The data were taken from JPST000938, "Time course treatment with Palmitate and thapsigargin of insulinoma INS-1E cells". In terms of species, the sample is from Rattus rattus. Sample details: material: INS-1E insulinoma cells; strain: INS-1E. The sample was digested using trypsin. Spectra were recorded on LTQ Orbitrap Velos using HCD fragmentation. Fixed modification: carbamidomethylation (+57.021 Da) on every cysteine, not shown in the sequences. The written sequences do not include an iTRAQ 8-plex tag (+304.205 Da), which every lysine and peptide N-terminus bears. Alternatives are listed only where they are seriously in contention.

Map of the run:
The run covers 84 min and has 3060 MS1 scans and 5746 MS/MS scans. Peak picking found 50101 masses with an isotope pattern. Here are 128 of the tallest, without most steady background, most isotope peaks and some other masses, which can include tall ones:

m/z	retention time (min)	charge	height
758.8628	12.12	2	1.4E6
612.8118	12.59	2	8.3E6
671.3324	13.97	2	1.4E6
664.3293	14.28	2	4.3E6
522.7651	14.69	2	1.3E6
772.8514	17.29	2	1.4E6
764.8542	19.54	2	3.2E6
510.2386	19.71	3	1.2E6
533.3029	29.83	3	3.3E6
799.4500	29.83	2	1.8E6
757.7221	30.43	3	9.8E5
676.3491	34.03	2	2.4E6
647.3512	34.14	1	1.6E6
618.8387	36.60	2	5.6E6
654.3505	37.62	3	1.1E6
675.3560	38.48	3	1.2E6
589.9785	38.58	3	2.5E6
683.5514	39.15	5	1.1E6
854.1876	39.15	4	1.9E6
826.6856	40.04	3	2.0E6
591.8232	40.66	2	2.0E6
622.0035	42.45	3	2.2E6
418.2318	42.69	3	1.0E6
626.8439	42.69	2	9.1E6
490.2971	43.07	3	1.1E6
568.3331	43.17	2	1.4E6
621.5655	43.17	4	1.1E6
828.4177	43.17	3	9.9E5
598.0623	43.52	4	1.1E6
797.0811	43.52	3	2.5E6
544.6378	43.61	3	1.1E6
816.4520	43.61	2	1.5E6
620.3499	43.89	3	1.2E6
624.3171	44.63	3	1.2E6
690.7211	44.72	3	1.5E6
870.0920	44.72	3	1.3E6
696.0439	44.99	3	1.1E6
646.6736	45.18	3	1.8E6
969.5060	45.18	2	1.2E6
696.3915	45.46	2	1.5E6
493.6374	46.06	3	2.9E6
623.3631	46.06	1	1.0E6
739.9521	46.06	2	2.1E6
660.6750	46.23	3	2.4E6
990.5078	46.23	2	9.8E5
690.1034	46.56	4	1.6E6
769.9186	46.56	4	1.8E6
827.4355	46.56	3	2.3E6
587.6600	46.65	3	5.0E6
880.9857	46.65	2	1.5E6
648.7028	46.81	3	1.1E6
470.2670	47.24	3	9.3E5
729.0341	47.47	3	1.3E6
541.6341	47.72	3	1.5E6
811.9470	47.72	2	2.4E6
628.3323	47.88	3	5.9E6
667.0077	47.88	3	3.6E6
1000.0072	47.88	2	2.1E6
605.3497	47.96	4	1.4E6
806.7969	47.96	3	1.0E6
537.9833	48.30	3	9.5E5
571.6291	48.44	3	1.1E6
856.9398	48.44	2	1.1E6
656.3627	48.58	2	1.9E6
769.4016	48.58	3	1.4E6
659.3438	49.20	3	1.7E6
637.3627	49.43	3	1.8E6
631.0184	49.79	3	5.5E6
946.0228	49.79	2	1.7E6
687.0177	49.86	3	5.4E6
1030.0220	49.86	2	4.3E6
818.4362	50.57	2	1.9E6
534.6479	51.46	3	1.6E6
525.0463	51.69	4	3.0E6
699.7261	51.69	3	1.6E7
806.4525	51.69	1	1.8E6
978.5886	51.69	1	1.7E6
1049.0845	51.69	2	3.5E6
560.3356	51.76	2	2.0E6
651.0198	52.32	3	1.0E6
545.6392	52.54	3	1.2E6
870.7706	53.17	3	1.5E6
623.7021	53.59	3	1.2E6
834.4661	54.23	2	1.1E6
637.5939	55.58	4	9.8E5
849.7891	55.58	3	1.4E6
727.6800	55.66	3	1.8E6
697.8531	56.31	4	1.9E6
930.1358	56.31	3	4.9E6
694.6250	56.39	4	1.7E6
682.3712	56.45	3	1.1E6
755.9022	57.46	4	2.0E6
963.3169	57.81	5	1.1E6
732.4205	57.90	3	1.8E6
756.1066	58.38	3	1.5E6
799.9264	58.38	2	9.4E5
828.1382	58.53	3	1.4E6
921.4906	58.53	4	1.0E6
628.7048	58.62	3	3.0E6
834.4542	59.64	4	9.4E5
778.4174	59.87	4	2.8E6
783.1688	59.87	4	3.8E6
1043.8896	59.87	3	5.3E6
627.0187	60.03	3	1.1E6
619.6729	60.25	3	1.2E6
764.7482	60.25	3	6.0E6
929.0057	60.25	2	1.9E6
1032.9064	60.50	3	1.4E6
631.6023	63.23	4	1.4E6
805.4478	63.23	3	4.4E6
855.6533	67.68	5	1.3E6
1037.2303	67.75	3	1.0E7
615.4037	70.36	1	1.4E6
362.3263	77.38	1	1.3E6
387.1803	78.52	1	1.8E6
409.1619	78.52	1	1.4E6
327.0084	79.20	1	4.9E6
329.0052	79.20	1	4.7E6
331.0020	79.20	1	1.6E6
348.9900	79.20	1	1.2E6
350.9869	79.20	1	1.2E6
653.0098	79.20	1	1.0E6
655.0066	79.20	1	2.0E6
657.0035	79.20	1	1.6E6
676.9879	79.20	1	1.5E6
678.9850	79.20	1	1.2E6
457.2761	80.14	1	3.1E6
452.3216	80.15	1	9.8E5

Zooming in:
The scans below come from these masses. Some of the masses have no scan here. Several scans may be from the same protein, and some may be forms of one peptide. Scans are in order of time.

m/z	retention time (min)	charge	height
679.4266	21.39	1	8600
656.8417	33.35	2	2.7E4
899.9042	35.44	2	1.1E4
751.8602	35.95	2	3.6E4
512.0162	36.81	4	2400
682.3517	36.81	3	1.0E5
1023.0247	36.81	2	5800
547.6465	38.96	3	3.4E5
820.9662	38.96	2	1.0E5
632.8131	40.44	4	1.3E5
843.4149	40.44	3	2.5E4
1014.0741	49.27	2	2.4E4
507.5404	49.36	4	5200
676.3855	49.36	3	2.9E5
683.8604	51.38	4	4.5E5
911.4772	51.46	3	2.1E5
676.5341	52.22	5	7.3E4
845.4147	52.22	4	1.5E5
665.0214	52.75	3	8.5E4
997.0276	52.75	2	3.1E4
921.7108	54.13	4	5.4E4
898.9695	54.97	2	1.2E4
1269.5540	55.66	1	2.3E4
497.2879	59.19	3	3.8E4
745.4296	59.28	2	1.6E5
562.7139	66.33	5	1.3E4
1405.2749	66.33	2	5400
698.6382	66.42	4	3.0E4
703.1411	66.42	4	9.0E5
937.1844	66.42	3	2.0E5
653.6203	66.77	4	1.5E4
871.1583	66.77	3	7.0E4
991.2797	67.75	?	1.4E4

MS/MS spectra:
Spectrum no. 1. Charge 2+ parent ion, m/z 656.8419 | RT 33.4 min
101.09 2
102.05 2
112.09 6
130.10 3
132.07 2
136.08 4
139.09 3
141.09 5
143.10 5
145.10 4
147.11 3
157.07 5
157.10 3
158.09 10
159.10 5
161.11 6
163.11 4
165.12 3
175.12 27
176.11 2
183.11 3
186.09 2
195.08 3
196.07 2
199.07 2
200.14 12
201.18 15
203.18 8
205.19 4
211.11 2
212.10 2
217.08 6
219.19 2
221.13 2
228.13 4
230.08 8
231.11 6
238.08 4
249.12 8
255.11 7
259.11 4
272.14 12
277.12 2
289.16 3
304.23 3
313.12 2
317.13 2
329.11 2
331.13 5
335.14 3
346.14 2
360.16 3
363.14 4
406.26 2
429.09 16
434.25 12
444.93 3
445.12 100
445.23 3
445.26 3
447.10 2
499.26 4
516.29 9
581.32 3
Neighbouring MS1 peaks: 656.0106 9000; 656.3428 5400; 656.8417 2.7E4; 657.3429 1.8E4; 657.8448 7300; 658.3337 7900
Proposed sequence: EFTDNINR (confidence 99%)
From: Iron-sulfur cluster co-chaperone protein HscB (Hscb, D3ZME7, Rattus norvegicus)
Labelled peaks: 175.12 (y1) | 289.16 (y2) | 516.29 (y4) | 434.25 (b1) | 581.32 (b2) | 158.09 (y1-NH3) | 272.14 (y2-NH3) | 499.26 (y4-NH3) | 406.26 (a1) | 102.05 (E immonium) | 112.09 (R-NH3 immonium)

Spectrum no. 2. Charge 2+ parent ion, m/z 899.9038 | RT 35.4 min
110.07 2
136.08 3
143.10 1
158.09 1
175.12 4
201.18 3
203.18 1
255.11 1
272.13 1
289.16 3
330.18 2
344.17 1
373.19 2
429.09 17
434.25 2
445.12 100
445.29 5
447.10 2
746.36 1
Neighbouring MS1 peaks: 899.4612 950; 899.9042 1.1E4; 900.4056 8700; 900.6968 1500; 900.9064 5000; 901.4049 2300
Proposed sequence: unidentified

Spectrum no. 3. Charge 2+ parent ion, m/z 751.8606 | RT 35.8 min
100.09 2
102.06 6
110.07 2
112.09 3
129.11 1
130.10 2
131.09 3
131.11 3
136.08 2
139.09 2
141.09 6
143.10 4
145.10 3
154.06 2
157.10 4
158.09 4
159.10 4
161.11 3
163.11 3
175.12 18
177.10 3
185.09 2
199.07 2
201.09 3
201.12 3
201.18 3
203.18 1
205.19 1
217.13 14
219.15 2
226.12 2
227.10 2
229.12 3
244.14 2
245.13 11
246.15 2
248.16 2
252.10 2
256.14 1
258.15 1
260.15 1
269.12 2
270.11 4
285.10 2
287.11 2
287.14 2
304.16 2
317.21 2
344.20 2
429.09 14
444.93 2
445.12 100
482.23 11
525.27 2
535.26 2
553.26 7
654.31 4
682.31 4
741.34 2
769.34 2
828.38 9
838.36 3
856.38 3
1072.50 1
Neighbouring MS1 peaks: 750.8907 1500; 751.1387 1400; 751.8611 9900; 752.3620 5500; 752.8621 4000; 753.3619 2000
Proposed sequence: none found

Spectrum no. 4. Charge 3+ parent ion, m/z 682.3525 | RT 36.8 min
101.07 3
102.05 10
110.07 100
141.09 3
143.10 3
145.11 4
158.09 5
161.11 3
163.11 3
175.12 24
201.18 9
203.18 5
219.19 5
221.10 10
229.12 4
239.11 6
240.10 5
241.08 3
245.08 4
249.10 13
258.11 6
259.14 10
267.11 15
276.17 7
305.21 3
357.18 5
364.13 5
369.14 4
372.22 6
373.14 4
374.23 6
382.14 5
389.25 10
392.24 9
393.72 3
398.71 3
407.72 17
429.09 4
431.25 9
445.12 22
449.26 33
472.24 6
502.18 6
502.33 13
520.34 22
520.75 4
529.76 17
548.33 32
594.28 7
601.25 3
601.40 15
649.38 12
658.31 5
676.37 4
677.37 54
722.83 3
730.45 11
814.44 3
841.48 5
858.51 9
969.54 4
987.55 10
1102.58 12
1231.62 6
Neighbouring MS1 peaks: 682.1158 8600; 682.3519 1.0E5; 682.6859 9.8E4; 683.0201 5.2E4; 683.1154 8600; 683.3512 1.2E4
Proposed sequence: SGVEHEDEQEVILTR (confidence 99%)
From: CWF19 like cell cycle control factor 2 (Cwf19l2, A0ABK0M071, Rattus norvegicus)
Labelled peaks: 175.12 (y1) | 276.17 (y2) | 389.25 (y3) | 502.33 (y4) | 601.40 (y5) | 730.45 (y6) | 858.51 (y7) | 987.55 (y8) | 1102.58 (y9) | 1231.62 (y10) | 392.24 (b1) | 449.26 (b2) | 548.33 (b3) | 677.37 (b4) | 814.44 (b5) | 407.72 (b5(2+)) | 472.24 (b6(2+)) | 529.76 (b7(2+)) | 594.28 (b8(2+)) | 658.31 (b9(2+)) | 722.83 (b10(2+)) | 158.09 (y1-NH3) | 259.14 (y2-NH3) | 372.22 (y3-NH3) | 841.48 (y7-NH3) | 969.54 (y8-H2O) | 431.25 (b2-H2O) | 398.71 (b5-H2O(2+)) | 520.75 (b7-H2O(2+)) | 520.34 (a3) | 649.38 (a4) | 229.12 (int VE) | 239.11 (int EH-CO) | 240.10 (int EQ-H2O) | 245.08 (int ED) | 249.10 (int EH-H2O) | 258.11 (int EQ) | 267.11 (int EH) | 357.18 (int QEV) | 364.13 (int HED-H2O) | 373.14 (int DEQ) | 382.14 (int HED) | 502.18 (int EDEQ) | 101.07 (Q immonium) | 102.05 (E immonium) | 110.07 (H immonium) | 305.21 (cleaved tag)

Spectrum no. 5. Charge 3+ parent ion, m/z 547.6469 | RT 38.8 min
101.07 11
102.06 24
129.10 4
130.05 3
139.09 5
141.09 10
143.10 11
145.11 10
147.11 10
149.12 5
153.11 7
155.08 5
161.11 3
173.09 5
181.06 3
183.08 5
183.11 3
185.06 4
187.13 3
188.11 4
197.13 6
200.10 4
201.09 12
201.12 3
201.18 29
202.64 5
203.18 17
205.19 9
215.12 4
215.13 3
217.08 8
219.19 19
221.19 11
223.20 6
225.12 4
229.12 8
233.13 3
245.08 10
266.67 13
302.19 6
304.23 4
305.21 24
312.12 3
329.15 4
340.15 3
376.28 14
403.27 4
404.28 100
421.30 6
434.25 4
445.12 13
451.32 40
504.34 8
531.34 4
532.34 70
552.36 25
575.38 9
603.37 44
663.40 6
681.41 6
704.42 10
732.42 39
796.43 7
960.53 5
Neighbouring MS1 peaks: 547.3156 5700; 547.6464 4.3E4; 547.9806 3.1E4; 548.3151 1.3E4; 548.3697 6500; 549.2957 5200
Proposed sequence: VQAELDETK (confidence 99%)
From: Synaptobrevin homolog YKT6 (Ykt6, Q5EGY4, Rattus norvegicus)
Labelled peaks: 451.32 (y1) | 552.36 (y2) | 681.41 (y3) | 796.43 (y4) | 404.28 (b1) | 532.34 (b2) | 603.37 (b3) | 732.42 (b4) | 960.53 (b6) | 663.40 (y3-H2O) | 376.28 (a1) | 504.34 (a2) | 575.38 (a3) | 704.42 (a4) | 173.09 (int AE-CO) | 183.08 (int AE-H2O) | 200.10 (int QA) | 201.09 (int AE) | 201.12 (int LD-CO) | 217.08 (int DE-CO) | 229.12 (int LD) | 245.08 (int DE) | 329.15 (int QAE) | 101.07 (Q immonium) | 102.06 (E immonium) | 305.21 (cleaved tag)

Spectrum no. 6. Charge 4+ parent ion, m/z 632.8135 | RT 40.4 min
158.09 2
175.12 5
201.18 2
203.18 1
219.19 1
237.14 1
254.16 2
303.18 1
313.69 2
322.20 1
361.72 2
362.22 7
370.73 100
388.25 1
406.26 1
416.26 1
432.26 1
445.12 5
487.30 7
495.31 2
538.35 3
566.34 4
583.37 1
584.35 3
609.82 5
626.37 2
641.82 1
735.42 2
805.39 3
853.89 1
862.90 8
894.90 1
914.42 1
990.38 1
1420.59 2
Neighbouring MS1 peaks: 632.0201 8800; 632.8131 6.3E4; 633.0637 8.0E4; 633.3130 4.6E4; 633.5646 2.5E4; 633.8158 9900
Proposed sequence: TTLDRM(+15.99)EDFEDDPRALGAR (confidence 99%)
From: WD repeat domain 13 (Wdr13, G3V6Q3, Rattus norvegicus)
Labelled peaks: 175.12 (y1) | 303.18 (y3) | 416.26 (y4) | 487.30 (y5) | 322.20 (y6(2+)) | 370.73 (y7(2+)) | 406.26 (b1) | 735.42 (b4) | 641.82 (b8(2+)) | 894.90 (b12(2+)) | 158.09 (y1-NH3) | 626.37 (y6-NH3) | 313.69 (y6-NH3(2+)) | 362.22 (y7-NH3(2+)) | 254.16 (int PR) | 495.31 (int PRALG) | 566.34 (int PRALGA)

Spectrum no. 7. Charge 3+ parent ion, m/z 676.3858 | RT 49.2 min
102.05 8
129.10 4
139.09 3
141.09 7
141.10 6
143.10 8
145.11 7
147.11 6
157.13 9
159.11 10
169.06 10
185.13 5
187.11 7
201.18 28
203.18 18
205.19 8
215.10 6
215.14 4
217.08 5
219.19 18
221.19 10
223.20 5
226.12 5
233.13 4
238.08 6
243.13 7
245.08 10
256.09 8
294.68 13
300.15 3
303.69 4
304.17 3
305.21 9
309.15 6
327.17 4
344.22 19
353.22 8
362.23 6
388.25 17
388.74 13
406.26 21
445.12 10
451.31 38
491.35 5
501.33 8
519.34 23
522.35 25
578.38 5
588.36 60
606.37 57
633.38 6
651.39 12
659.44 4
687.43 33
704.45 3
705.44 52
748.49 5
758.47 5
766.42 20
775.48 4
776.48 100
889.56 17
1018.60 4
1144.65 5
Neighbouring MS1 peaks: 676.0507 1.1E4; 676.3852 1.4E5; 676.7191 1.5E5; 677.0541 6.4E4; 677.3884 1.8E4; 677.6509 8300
Proposed sequence: TLSVAIEGSVDEAK (confidence 99%)
From: THO complex subunit 5 homolog (Thoc5, Q68FX7, Rattus norvegicus)
Labelled peaks: 451.31 (y1) | 522.35 (y2) | 651.39 (y3) | 766.42 (y4) | 406.26 (b1) | 519.34 (b2) | 606.37 (b3) | 705.44 (b4) | 776.48 (b5) | 889.56 (b6) | 1018.60 (b7) | 633.38 (y3-H2O) | 501.33 (b2-H2O) | 588.36 (b3-H2O) | 687.43 (b4-H2O) | 758.47 (b5-H2O) | 1144.65 (b9-H2O) | 491.35 (a2) | 578.38 (a3) | 748.49 (a5) | 157.13 (int AI-CO) | 159.11 (int SV-CO) | 185.13 (int AI) | 187.11 (int SV) | 215.10 (int VD) | 215.14 (int IE-CO) | 217.08 (int DE-CO) | 243.13 (int IE) | 245.08 (int DE) | 300.15 (int IEG) | 102.05 (E immonium) | 305.21 (cleaved tag)

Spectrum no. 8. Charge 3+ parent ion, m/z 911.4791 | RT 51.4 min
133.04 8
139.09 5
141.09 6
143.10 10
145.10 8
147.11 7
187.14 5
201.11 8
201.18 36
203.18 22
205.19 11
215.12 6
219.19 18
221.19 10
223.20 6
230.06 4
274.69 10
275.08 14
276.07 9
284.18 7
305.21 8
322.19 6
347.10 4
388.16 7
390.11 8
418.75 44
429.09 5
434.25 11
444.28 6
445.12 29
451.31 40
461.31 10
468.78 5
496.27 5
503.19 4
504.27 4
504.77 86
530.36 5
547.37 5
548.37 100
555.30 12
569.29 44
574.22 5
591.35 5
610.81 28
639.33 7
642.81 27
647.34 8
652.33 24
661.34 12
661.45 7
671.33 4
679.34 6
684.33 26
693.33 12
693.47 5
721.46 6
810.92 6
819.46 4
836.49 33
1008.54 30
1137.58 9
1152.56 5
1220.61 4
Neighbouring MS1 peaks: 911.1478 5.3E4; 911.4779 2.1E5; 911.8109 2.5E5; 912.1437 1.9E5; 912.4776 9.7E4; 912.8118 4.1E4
Proposed sequence: RFLDGDEM(+15.99)TLADCNLLPK (confidence 99%)
From: Chloride intracellular channel protein 4 (Clic4, Q9Z0W7, Rattus norvegicus)
Labelled peaks: 451.31 (y1) | 548.37 (y2) | 274.69 (y2(2+)) | 661.45 (y3) | 461.31 (b1) | 721.46 (b3) | 836.49 (b4) | 418.75 (b4(2+)) | 1008.54 (b6) | 504.77 (b6(2+)) | 1137.58 (b7) | 569.29 (b7(2+)) | 642.81 (b8(2+)) | 693.33 (b9(2+)) | 530.36 (y2-H2O) | 591.35 (b2-NH3) | 819.46 (b4-NH3) | 1220.61 (b8-CH4SO) | 684.33 (b9-H2O(2+)) | 693.47 (a3) | 275.08 (int CN) | 276.07 (int DC) | 347.10 (int ADC) | 388.16 (int CNL) | 390.11 (int DCN) | 503.19 (int DCNL) | 133.04 (C(cam) immonium) | 305.21 (cleaved tag)

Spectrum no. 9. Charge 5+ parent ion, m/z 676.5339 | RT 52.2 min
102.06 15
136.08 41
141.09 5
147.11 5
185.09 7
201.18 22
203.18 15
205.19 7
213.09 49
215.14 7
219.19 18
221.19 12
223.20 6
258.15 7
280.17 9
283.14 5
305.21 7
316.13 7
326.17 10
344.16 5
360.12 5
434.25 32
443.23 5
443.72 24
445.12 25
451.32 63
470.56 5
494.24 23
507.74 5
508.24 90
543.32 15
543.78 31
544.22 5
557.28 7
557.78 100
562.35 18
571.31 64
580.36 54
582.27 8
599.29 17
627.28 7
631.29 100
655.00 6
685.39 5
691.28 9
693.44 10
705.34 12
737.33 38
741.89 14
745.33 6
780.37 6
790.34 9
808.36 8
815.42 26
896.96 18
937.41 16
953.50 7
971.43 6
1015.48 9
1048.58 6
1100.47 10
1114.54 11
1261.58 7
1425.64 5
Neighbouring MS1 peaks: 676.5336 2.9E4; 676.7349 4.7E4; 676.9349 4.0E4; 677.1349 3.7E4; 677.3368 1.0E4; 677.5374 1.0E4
Proposed sequence: EHPW(+31.99)EVM(+15.99)PDLYFYRDPEEIEK (confidence 85%); or something else (confidence 15%)
From: Small ribosomal subunit protein uS2 (Rpsa, P38983, Rattus norvegicus)
Labelled peaks: 451.32 (y1) | 580.36 (y2) | 693.44 (y3) | 1048.58 (y6) | 741.89 (y9(2+)) | 815.42 (y10(2+)) | 896.96 (y11(2+)) | 953.50 (y12(2+)) | 434.25 (b1) | 571.31 (b2) | 443.72 (b4(2+)) | 1015.48 (b5) | 508.24 (b5(2+)) | 1114.54 (b6) | 557.78 (b6(2+)) | 1261.58 (b7) | 631.29 (b7(2+)) | 737.33 (b9(2+)) | 562.35 (y2-H2O) | 543.32 (a2) | 185.09 (int PD-CO) | 213.09 (int PD) | 316.13 (int PW(+31.99)) | 326.17 (int PDL) | 344.16 (int VM(+15.99)P) | 360.12 (int M(+15.99)PD) | 582.27 (int FYRD) | 691.28 (int PW(+31.99)EVM(+15.99)) | 102.06 (E immonium) | 136.08 (Y immonium) | 305.21 (cleaved tag)

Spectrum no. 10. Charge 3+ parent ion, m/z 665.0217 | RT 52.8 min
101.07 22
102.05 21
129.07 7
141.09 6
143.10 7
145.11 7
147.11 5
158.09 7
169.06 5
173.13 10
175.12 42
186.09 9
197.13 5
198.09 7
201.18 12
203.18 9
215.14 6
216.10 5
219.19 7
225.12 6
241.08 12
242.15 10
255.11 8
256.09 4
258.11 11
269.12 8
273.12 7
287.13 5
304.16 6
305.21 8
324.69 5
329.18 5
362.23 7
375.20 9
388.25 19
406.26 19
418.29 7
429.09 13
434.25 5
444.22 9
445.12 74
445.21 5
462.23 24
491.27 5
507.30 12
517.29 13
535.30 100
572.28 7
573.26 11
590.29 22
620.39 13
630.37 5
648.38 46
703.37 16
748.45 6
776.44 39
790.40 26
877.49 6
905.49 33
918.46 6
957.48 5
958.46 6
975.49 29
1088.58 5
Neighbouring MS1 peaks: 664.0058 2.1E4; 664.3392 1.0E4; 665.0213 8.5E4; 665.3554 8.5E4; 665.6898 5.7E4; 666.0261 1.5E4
Proposed sequence: TELQELGQSLQSAER (confidence 99%)
From: Kinesin-like protein (Kif20a, A6J2V3, Rattus norvegicus)
Labelled peaks: 175.12 (y1) | 304.16 (y2) | 375.20 (y3) | 462.23 (y4) | 590.29 (y5) | 703.37 (y6) | 790.40 (y7) | 918.46 (y8) | 975.49 (y9) | 1088.58 (y10) | 406.26 (b1) | 535.30 (b2) | 648.38 (b3) | 776.44 (b4) | 905.49 (b5) | 158.09 (y1-NH3) | 287.13 (y2-NH3) | 444.22 (y4-H2O) | 445.21 (y4-NH3) | 572.28 (y5-H2O) | 573.26 (y5-NH3) | 957.48 (y9-H2O) | 958.46 (y9-NH3) | 517.29 (b2-H2O) | 630.37 (b3-H2O) | 507.30 (a2) | 620.39 (a3) | 748.45 (a4) | 877.49 (a5) | 186.09 (int GQ) | 198.09 (int QS-H2O) | 216.10 (int QS) | 242.15 (int LQ) | 255.11 (int GQS-H2O) | 258.11 (int QE) | 273.12 (int GQS) | 329.18 (int QSL) | 101.07 (Q immonium) | 102.05 (E immonium) | 305.21 (cleaved tag)

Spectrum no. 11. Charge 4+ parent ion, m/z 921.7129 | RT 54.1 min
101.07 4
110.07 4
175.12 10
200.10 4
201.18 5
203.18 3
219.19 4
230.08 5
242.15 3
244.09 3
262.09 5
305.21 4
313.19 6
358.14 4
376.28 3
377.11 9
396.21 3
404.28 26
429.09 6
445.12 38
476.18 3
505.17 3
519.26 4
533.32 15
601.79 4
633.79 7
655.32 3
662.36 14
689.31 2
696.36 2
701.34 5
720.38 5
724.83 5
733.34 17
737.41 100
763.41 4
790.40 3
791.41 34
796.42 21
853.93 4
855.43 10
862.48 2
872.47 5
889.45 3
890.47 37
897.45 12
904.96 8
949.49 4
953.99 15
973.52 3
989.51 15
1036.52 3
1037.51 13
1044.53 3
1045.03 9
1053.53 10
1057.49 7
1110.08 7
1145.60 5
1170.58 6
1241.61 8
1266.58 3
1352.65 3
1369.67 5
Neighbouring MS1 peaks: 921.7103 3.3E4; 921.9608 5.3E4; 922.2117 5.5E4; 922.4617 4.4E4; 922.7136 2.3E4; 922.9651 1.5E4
Proposed sequence: VEEEVM(+15.99)NDQALQALSDSLGTRQPDPQSHLR (confidence 99%)
From: Calpastatin (Cast, P27321, Rattus norvegicus)
Labelled peaks: 175.12 (y1) | 737.41 (y6) | 949.49 (y8) | 696.36 (y12(2+)) | 796.42 (y14(2+)) | 853.93 (y15(2+)) | 897.45 (y16(2+)) | 953.99 (y17(2+)) | 989.51 (y18(2+)) | 1053.53 (y19(2+)) | 1110.08 (y20(2+)) | 1145.60 (y21(2+)) | 404.28 (b1) | 533.32 (b2) | 662.36 (b3) | 791.41 (b4) | 890.47 (b5) | 1037.51 (b6) | 1266.58 (b8) | 1170.58 (b29(3+)) | 720.38 (y6-NH3) | 1044.53 (y19-H2O(2+)) | 1045.03 (y19-NH3(2+)) | 872.47 (b5-H2O) | 973.52 (b6-CH4SO) | 376.28 (a1) | 763.41 (a4) | 862.48 (a5) | 200.10 (int QA) | 230.08 (int ND) | 242.15 (int LQ) | 244.09 (int DQ) | 262.09 (int M(+15.99)N) | 313.19 (int QAL) | 358.14 (int NDQ) | 377.11 (int M(+15.99)ND) | 476.18 (int VM(+15.99)ND) | 505.17 (int M(+15.99)NDQ) | 101.07 (Q immonium) | 110.07 (H immonium) | 305.21 (cleaved tag)

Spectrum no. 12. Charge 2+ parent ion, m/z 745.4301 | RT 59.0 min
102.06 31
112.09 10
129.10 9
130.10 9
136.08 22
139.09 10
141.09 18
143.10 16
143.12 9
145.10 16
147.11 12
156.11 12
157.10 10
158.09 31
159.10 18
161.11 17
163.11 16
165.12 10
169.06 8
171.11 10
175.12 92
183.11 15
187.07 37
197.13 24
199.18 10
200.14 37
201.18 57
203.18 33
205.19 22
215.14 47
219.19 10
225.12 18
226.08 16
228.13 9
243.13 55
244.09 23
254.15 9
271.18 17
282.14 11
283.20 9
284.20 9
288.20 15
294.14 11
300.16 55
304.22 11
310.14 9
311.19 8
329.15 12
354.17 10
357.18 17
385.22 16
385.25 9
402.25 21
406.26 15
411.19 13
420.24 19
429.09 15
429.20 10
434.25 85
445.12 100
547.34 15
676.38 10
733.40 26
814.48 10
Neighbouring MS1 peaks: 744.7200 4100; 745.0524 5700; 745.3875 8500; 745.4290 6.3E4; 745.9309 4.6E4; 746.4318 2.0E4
Proposed sequence: EIEGLLENIR (confidence 99%)
From: Kinesin-like protein (Kif3a, A0A8I6AP89, Rattus norvegicus)
Labelled peaks: 175.12 (y1) | 288.20 (y2) | 402.25 (y3) | 814.48 (y7) | 434.25 (b1) | 547.34 (b2) | 676.38 (b3) | 733.40 (b4) | 158.09 (y1-NH3) | 271.18 (y2-NH3) | 385.22 (y3-NH3) | 406.26 (a1) | 282.14 (int IEG-H2O) | 284.20 (int GLL) | 300.16 (int IEG) | 357.18 (int LEN) | 102.06 (E immonium) | 112.09 (R-NH3 immonium)

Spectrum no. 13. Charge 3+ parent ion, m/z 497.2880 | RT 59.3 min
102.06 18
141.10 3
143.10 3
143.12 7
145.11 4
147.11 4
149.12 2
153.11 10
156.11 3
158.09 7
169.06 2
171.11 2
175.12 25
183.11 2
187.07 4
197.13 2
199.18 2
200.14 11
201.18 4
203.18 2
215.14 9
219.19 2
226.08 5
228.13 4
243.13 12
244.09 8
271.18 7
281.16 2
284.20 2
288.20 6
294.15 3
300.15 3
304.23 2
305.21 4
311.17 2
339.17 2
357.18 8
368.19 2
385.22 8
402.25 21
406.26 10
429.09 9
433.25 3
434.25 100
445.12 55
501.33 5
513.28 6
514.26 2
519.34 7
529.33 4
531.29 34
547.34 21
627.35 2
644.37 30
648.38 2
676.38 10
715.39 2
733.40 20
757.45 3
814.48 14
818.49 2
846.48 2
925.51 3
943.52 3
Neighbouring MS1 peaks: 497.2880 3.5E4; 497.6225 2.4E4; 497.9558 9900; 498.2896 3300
The same neutral mass as scan 12, at another charge and at about the same time. The peaks in common include scan 12's b1, b2, b3, b4, y1, y2, y3 and y7.
Proposed sequence: EIEGLLENIR (confidence 99%)
From: Kinesin-like protein (Kif3a, A0A8I6AP89, Rattus norvegicus)
Labelled peaks: 175.12 (y1) | 288.20 (y2) | 402.25 (y3) | 531.29 (y4) | 644.37 (y5) | 757.45 (y6) | 814.48 (y7) | 943.52 (y8) | 434.25 (b1) | 547.34 (b2) | 676.38 (b3) | 733.40 (b4) | 846.48 (b5) | 158.09 (y1-NH3) | 271.18 (y2-NH3) | 385.22 (y3-NH3) | 513.28 (y4-H2O) | 514.26 (y4-NH3) | 627.35 (y5-NH3) | 925.51 (y8-H2O) | 529.33 (b2-H2O) | 715.39 (b4-H2O) | 406.26 (a1) | 519.34 (a2) | 648.38 (a3) | 818.49 (a5) | 143.12 (int GL-CO) | 169.06 (int EG-H2O) | 171.11 (int GL) | 187.07 (int EG) | 200.14 (int NI-CO) | 215.14 (int IE-CO) | 226.08 (int EN-H2O) | 228.13 (int NI) | 243.13 (int IE) | 244.09 (int EN) | 284.20 (int GLL) | 300.15 (int IEG) | 339.17 (int LEN-H2O) | 357.18 (int LEN) | 102.06 (E immonium) | 305.21 (cleaved tag)

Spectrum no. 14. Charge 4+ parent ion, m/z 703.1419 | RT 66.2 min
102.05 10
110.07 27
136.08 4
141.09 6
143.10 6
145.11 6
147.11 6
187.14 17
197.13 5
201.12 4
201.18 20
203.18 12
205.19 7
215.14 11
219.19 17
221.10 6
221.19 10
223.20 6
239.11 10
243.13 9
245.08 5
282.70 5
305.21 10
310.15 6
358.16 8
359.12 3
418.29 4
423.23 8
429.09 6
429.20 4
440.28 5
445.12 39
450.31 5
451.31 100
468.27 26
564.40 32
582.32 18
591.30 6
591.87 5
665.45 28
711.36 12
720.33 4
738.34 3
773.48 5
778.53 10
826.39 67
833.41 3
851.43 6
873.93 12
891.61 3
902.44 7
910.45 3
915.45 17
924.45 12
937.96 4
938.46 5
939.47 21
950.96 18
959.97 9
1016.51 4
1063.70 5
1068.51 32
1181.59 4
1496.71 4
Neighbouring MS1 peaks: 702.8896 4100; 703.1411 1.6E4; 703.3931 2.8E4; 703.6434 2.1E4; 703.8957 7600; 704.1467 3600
Proposed sequence: YNEDLELEDAIHTAILTLK (confidence 99%)
From: Proteasome subunit alpha type-2 (Psma2, P17220, Rattus norvegicus)
Labelled peaks: 451.31 (y1) | 564.40 (y2) | 282.70 (y2(2+)) | 665.45 (y3) | 778.53 (y4) | 891.61 (y5) | 1063.70 (y7) | 468.27 (b1) | 582.32 (b2) | 711.36 (b3) | 826.39 (b4) | 939.47 (b5) | 1068.51 (b6) | 1181.59 (b7) | 1496.71 (b10) | 873.93 (b12(2+)) | 924.45 (b13(2+)) | 959.97 (b14(2+)) | 1016.51 (b15(2+)) | 591.87 (y8-H2O(2+)) | 915.45 (b13-H2O(2+)) | 950.96 (b14-H2O(2+)) | 440.28 (a1) | 187.14 (int LT-CO) | 197.13 (int LT-H2O) | 215.14 (int LT) | 221.10 (int HT-H2O) | 239.11 (int HT) | 243.13 (int LE) | 245.08 (int ED) | 310.15 (int HTA) | 358.16 (int EDL) | 359.12 (int NED) | 423.23 (int AIHT) | 429.20 (int LEDA) | 102.05 (E immonium) | 110.07 (H immonium) | 136.08 (Y immonium) | 305.21 (cleaved tag)

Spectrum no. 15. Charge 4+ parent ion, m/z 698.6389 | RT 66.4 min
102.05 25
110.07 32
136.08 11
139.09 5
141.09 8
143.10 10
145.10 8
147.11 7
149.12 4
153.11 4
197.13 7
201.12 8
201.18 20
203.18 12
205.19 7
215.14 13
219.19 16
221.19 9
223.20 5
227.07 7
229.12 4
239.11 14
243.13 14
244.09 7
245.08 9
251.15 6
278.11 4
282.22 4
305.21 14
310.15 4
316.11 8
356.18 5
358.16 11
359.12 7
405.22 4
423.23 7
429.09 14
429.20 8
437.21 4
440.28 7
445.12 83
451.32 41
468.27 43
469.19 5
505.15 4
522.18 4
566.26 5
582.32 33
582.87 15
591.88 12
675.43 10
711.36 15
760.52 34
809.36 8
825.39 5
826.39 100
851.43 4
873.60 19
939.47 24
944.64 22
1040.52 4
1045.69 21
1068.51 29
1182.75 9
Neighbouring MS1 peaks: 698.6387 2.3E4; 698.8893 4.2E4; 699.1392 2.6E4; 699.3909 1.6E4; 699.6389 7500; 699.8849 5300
Against scan 14, the neutral mass is about 18.01 Da lighter. The peaks in common include that scan's b1, b2, b3, b4, b5, b6 and y1. Shifted by that mass: that scan's y4 to 760.52, y5 to 873.60, y7 to 1045.69.
Proposed sequence: YNEDLELEDAIHTAILT(-18.01)LK (confidence 85%); or something else (confidence 15%)
From: Proteasome subunit alpha type-2 (Psma2, P17220, Rattus norvegicus)
Labelled peaks: 451.32 (y1) | 760.52 (y4) | 873.60 (y5) | 944.64 (y6) | 1045.69 (y7) | 1182.75 (y8) | 591.88 (y8(2+)) | 468.27 (b1) | 582.32 (b2) | 711.36 (b3) | 826.39 (b4) | 939.47 (b5) | 1068.51 (b6) | 582.87 (y8-H2O(2+)) | 809.36 (b4-NH3) | 440.28 (a1) | 1040.52 (a6) | 197.13 (int LT(-18.01)) | 201.12 (int DL-CO) | 215.14 (int LE-CO) | 227.07 (int ED-H2O) | 229.12 (int DL) | 239.11 (int HT) | 243.13 (int LE) | 244.09 (int NE) | 245.08 (int ED) | 251.15 (int IH) | 310.15 (int HTA) | 316.11 (int EDA) | 358.16 (int EDL) | 359.12 (int NED) | 423.23 (int AIHT) | 429.20 (int LEDA) | 437.21 (int DAIH) | 102.05 (E immonium) | 110.07 (H immonium) | 136.08 (Y immonium) | 305.21 (cleaved tag)

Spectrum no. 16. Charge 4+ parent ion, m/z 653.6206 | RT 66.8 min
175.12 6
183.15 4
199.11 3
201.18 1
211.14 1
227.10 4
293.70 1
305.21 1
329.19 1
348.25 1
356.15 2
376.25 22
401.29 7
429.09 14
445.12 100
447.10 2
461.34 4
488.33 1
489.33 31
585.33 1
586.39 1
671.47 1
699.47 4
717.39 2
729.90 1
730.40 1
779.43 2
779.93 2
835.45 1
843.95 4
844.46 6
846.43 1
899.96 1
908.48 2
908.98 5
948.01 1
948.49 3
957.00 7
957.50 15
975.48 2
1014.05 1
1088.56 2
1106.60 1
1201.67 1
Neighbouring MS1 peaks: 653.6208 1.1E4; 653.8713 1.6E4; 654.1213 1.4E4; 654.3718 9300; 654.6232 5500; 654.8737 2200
Proposed sequence: AIPLPEEVTRILEENSDLIR (confidence 99%)
From: Elongation factor-like GTPase 1 (Efl1, A6JCK4, Rattus norvegicus)
Labelled peaks: 175.12 (y1) | 401.29 (y3) | 717.39 (y6) | 846.43 (y7) | 975.48 (y8) | 1088.56 (y9) | 1201.67 (y10) | 729.90 (y12(2+)) | 779.43 (y13(2+)) | 843.95 (y14(2+)) | 908.48 (y15(2+)) | 957.00 (y16(2+)) | 376.25 (b1) | 489.33 (b2) | 586.39 (b3) | 699.47 (b4) | 585.33 (y5-H2O) | 835.45 (y14-NH3(2+)) | 899.96 (y15-NH3(2+)) | 948.49 (y16-NH3(2+)) | 348.25 (a1) | 461.34 (a2) | 671.47 (a4) | 356.15 (int PEE) | 305.21 (cleaved tag) | 730.40 (y12(2+) M+1) | 779.93 (y13(2+) M+1) | 844.46 (y14(2+) M+1) | 908.98 (y15(2+) M+1) | 957.50 (y16(2+) M+1)

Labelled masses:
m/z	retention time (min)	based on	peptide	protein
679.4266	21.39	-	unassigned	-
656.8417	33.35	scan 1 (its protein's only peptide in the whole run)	EFTDNINR	Hscb (rests on one peptide)
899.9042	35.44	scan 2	unassigned	-
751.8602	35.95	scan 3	unassigned	-
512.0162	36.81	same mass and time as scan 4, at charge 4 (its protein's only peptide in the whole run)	SGVEHEDEQEVILTR	Cwf19l2 (rests on one peptide)
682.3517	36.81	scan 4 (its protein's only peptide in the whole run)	SGVEHEDEQEVILTR	Cwf19l2 (rests on one peptide)
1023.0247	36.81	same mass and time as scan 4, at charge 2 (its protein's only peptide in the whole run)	SGVEHEDEQEVILTR	Cwf19l2 (rests on one peptide)
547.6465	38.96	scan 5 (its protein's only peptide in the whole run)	VQAELDETK	Ykt6 (rests on one peptide)
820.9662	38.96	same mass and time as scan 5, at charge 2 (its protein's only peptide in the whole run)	VQAELDETK	Ykt6 (rests on one peptide)
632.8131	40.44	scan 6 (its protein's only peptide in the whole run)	TTLDRM(+15.99)EDFEDDPRALGAR	Wdr13 (rests on one peptide)
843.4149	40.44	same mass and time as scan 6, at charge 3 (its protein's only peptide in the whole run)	TTLDRM(+15.99)EDFEDDPRALGAR	Wdr13 (rests on one peptide)
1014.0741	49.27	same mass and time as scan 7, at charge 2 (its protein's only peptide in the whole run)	TLSVAIEGSVDEAK	Thoc5 (rests on one peptide)
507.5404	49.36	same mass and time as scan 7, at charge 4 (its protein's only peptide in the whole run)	TLSVAIEGSVDEAK	Thoc5 (rests on one peptide)
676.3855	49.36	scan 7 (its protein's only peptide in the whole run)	TLSVAIEGSVDEAK	Thoc5 (rests on one peptide)
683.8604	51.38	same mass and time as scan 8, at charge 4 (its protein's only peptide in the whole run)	RFLDGDEM(+15.99)TLADCNLLPK	Clic4 (rests on one peptide)
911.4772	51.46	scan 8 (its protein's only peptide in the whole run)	RFLDGDEM(+15.99)TLADCNLLPK	Clic4 (rests on one peptide)
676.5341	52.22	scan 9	EHPW(+31.99)EVM(+15.99)PDLYFYRDPEEIEK	Rpsa
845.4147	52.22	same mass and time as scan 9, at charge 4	EHPW(+31.99)EVM(+15.99)PDLYFYRDPEEIEK	Rpsa
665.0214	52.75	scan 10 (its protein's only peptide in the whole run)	TELQELGQSLQSAER	Kif20a (rests on one peptide)
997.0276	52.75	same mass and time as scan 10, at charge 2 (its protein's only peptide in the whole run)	TELQELGQSLQSAER	Kif20a (rests on one peptide)
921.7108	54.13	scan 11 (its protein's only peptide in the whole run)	VEEEVM(+15.99)NDQALQALSDSLGTRQPDPQSHLR	Cast (rests on one peptide)
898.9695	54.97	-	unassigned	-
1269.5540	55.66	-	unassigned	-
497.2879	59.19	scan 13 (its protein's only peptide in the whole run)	EIEGLLENIR	Kif3a (rests on one peptide)
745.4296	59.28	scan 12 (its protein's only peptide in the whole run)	EIEGLLENIR	Kif3a (rests on one peptide)
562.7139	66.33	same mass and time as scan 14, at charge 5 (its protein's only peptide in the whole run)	YNEDLELEDAIHTAILTLK	Psma2 (rests on one peptide)
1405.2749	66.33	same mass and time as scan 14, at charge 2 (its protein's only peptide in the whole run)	YNEDLELEDAIHTAILTLK	Psma2 (rests on one peptide)
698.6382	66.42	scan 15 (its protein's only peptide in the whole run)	YNEDLELEDAIHTAILT(-18.01)LK	Psma2 (rests on one peptide)
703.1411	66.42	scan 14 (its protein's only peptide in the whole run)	YNEDLELEDAIHTAILTLK	Psma2 (rests on one peptide)
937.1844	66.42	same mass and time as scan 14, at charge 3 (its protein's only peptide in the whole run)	YNEDLELEDAIHTAILTLK	Psma2 (rests on one peptide)
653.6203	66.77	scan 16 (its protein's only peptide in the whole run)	AIPLPEEVTRILEENSDLIR	Efl1 (rests on one peptide)
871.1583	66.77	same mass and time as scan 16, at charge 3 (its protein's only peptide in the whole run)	AIPLPEEVTRILEENSDLIR	Efl1 (rests on one peptide)
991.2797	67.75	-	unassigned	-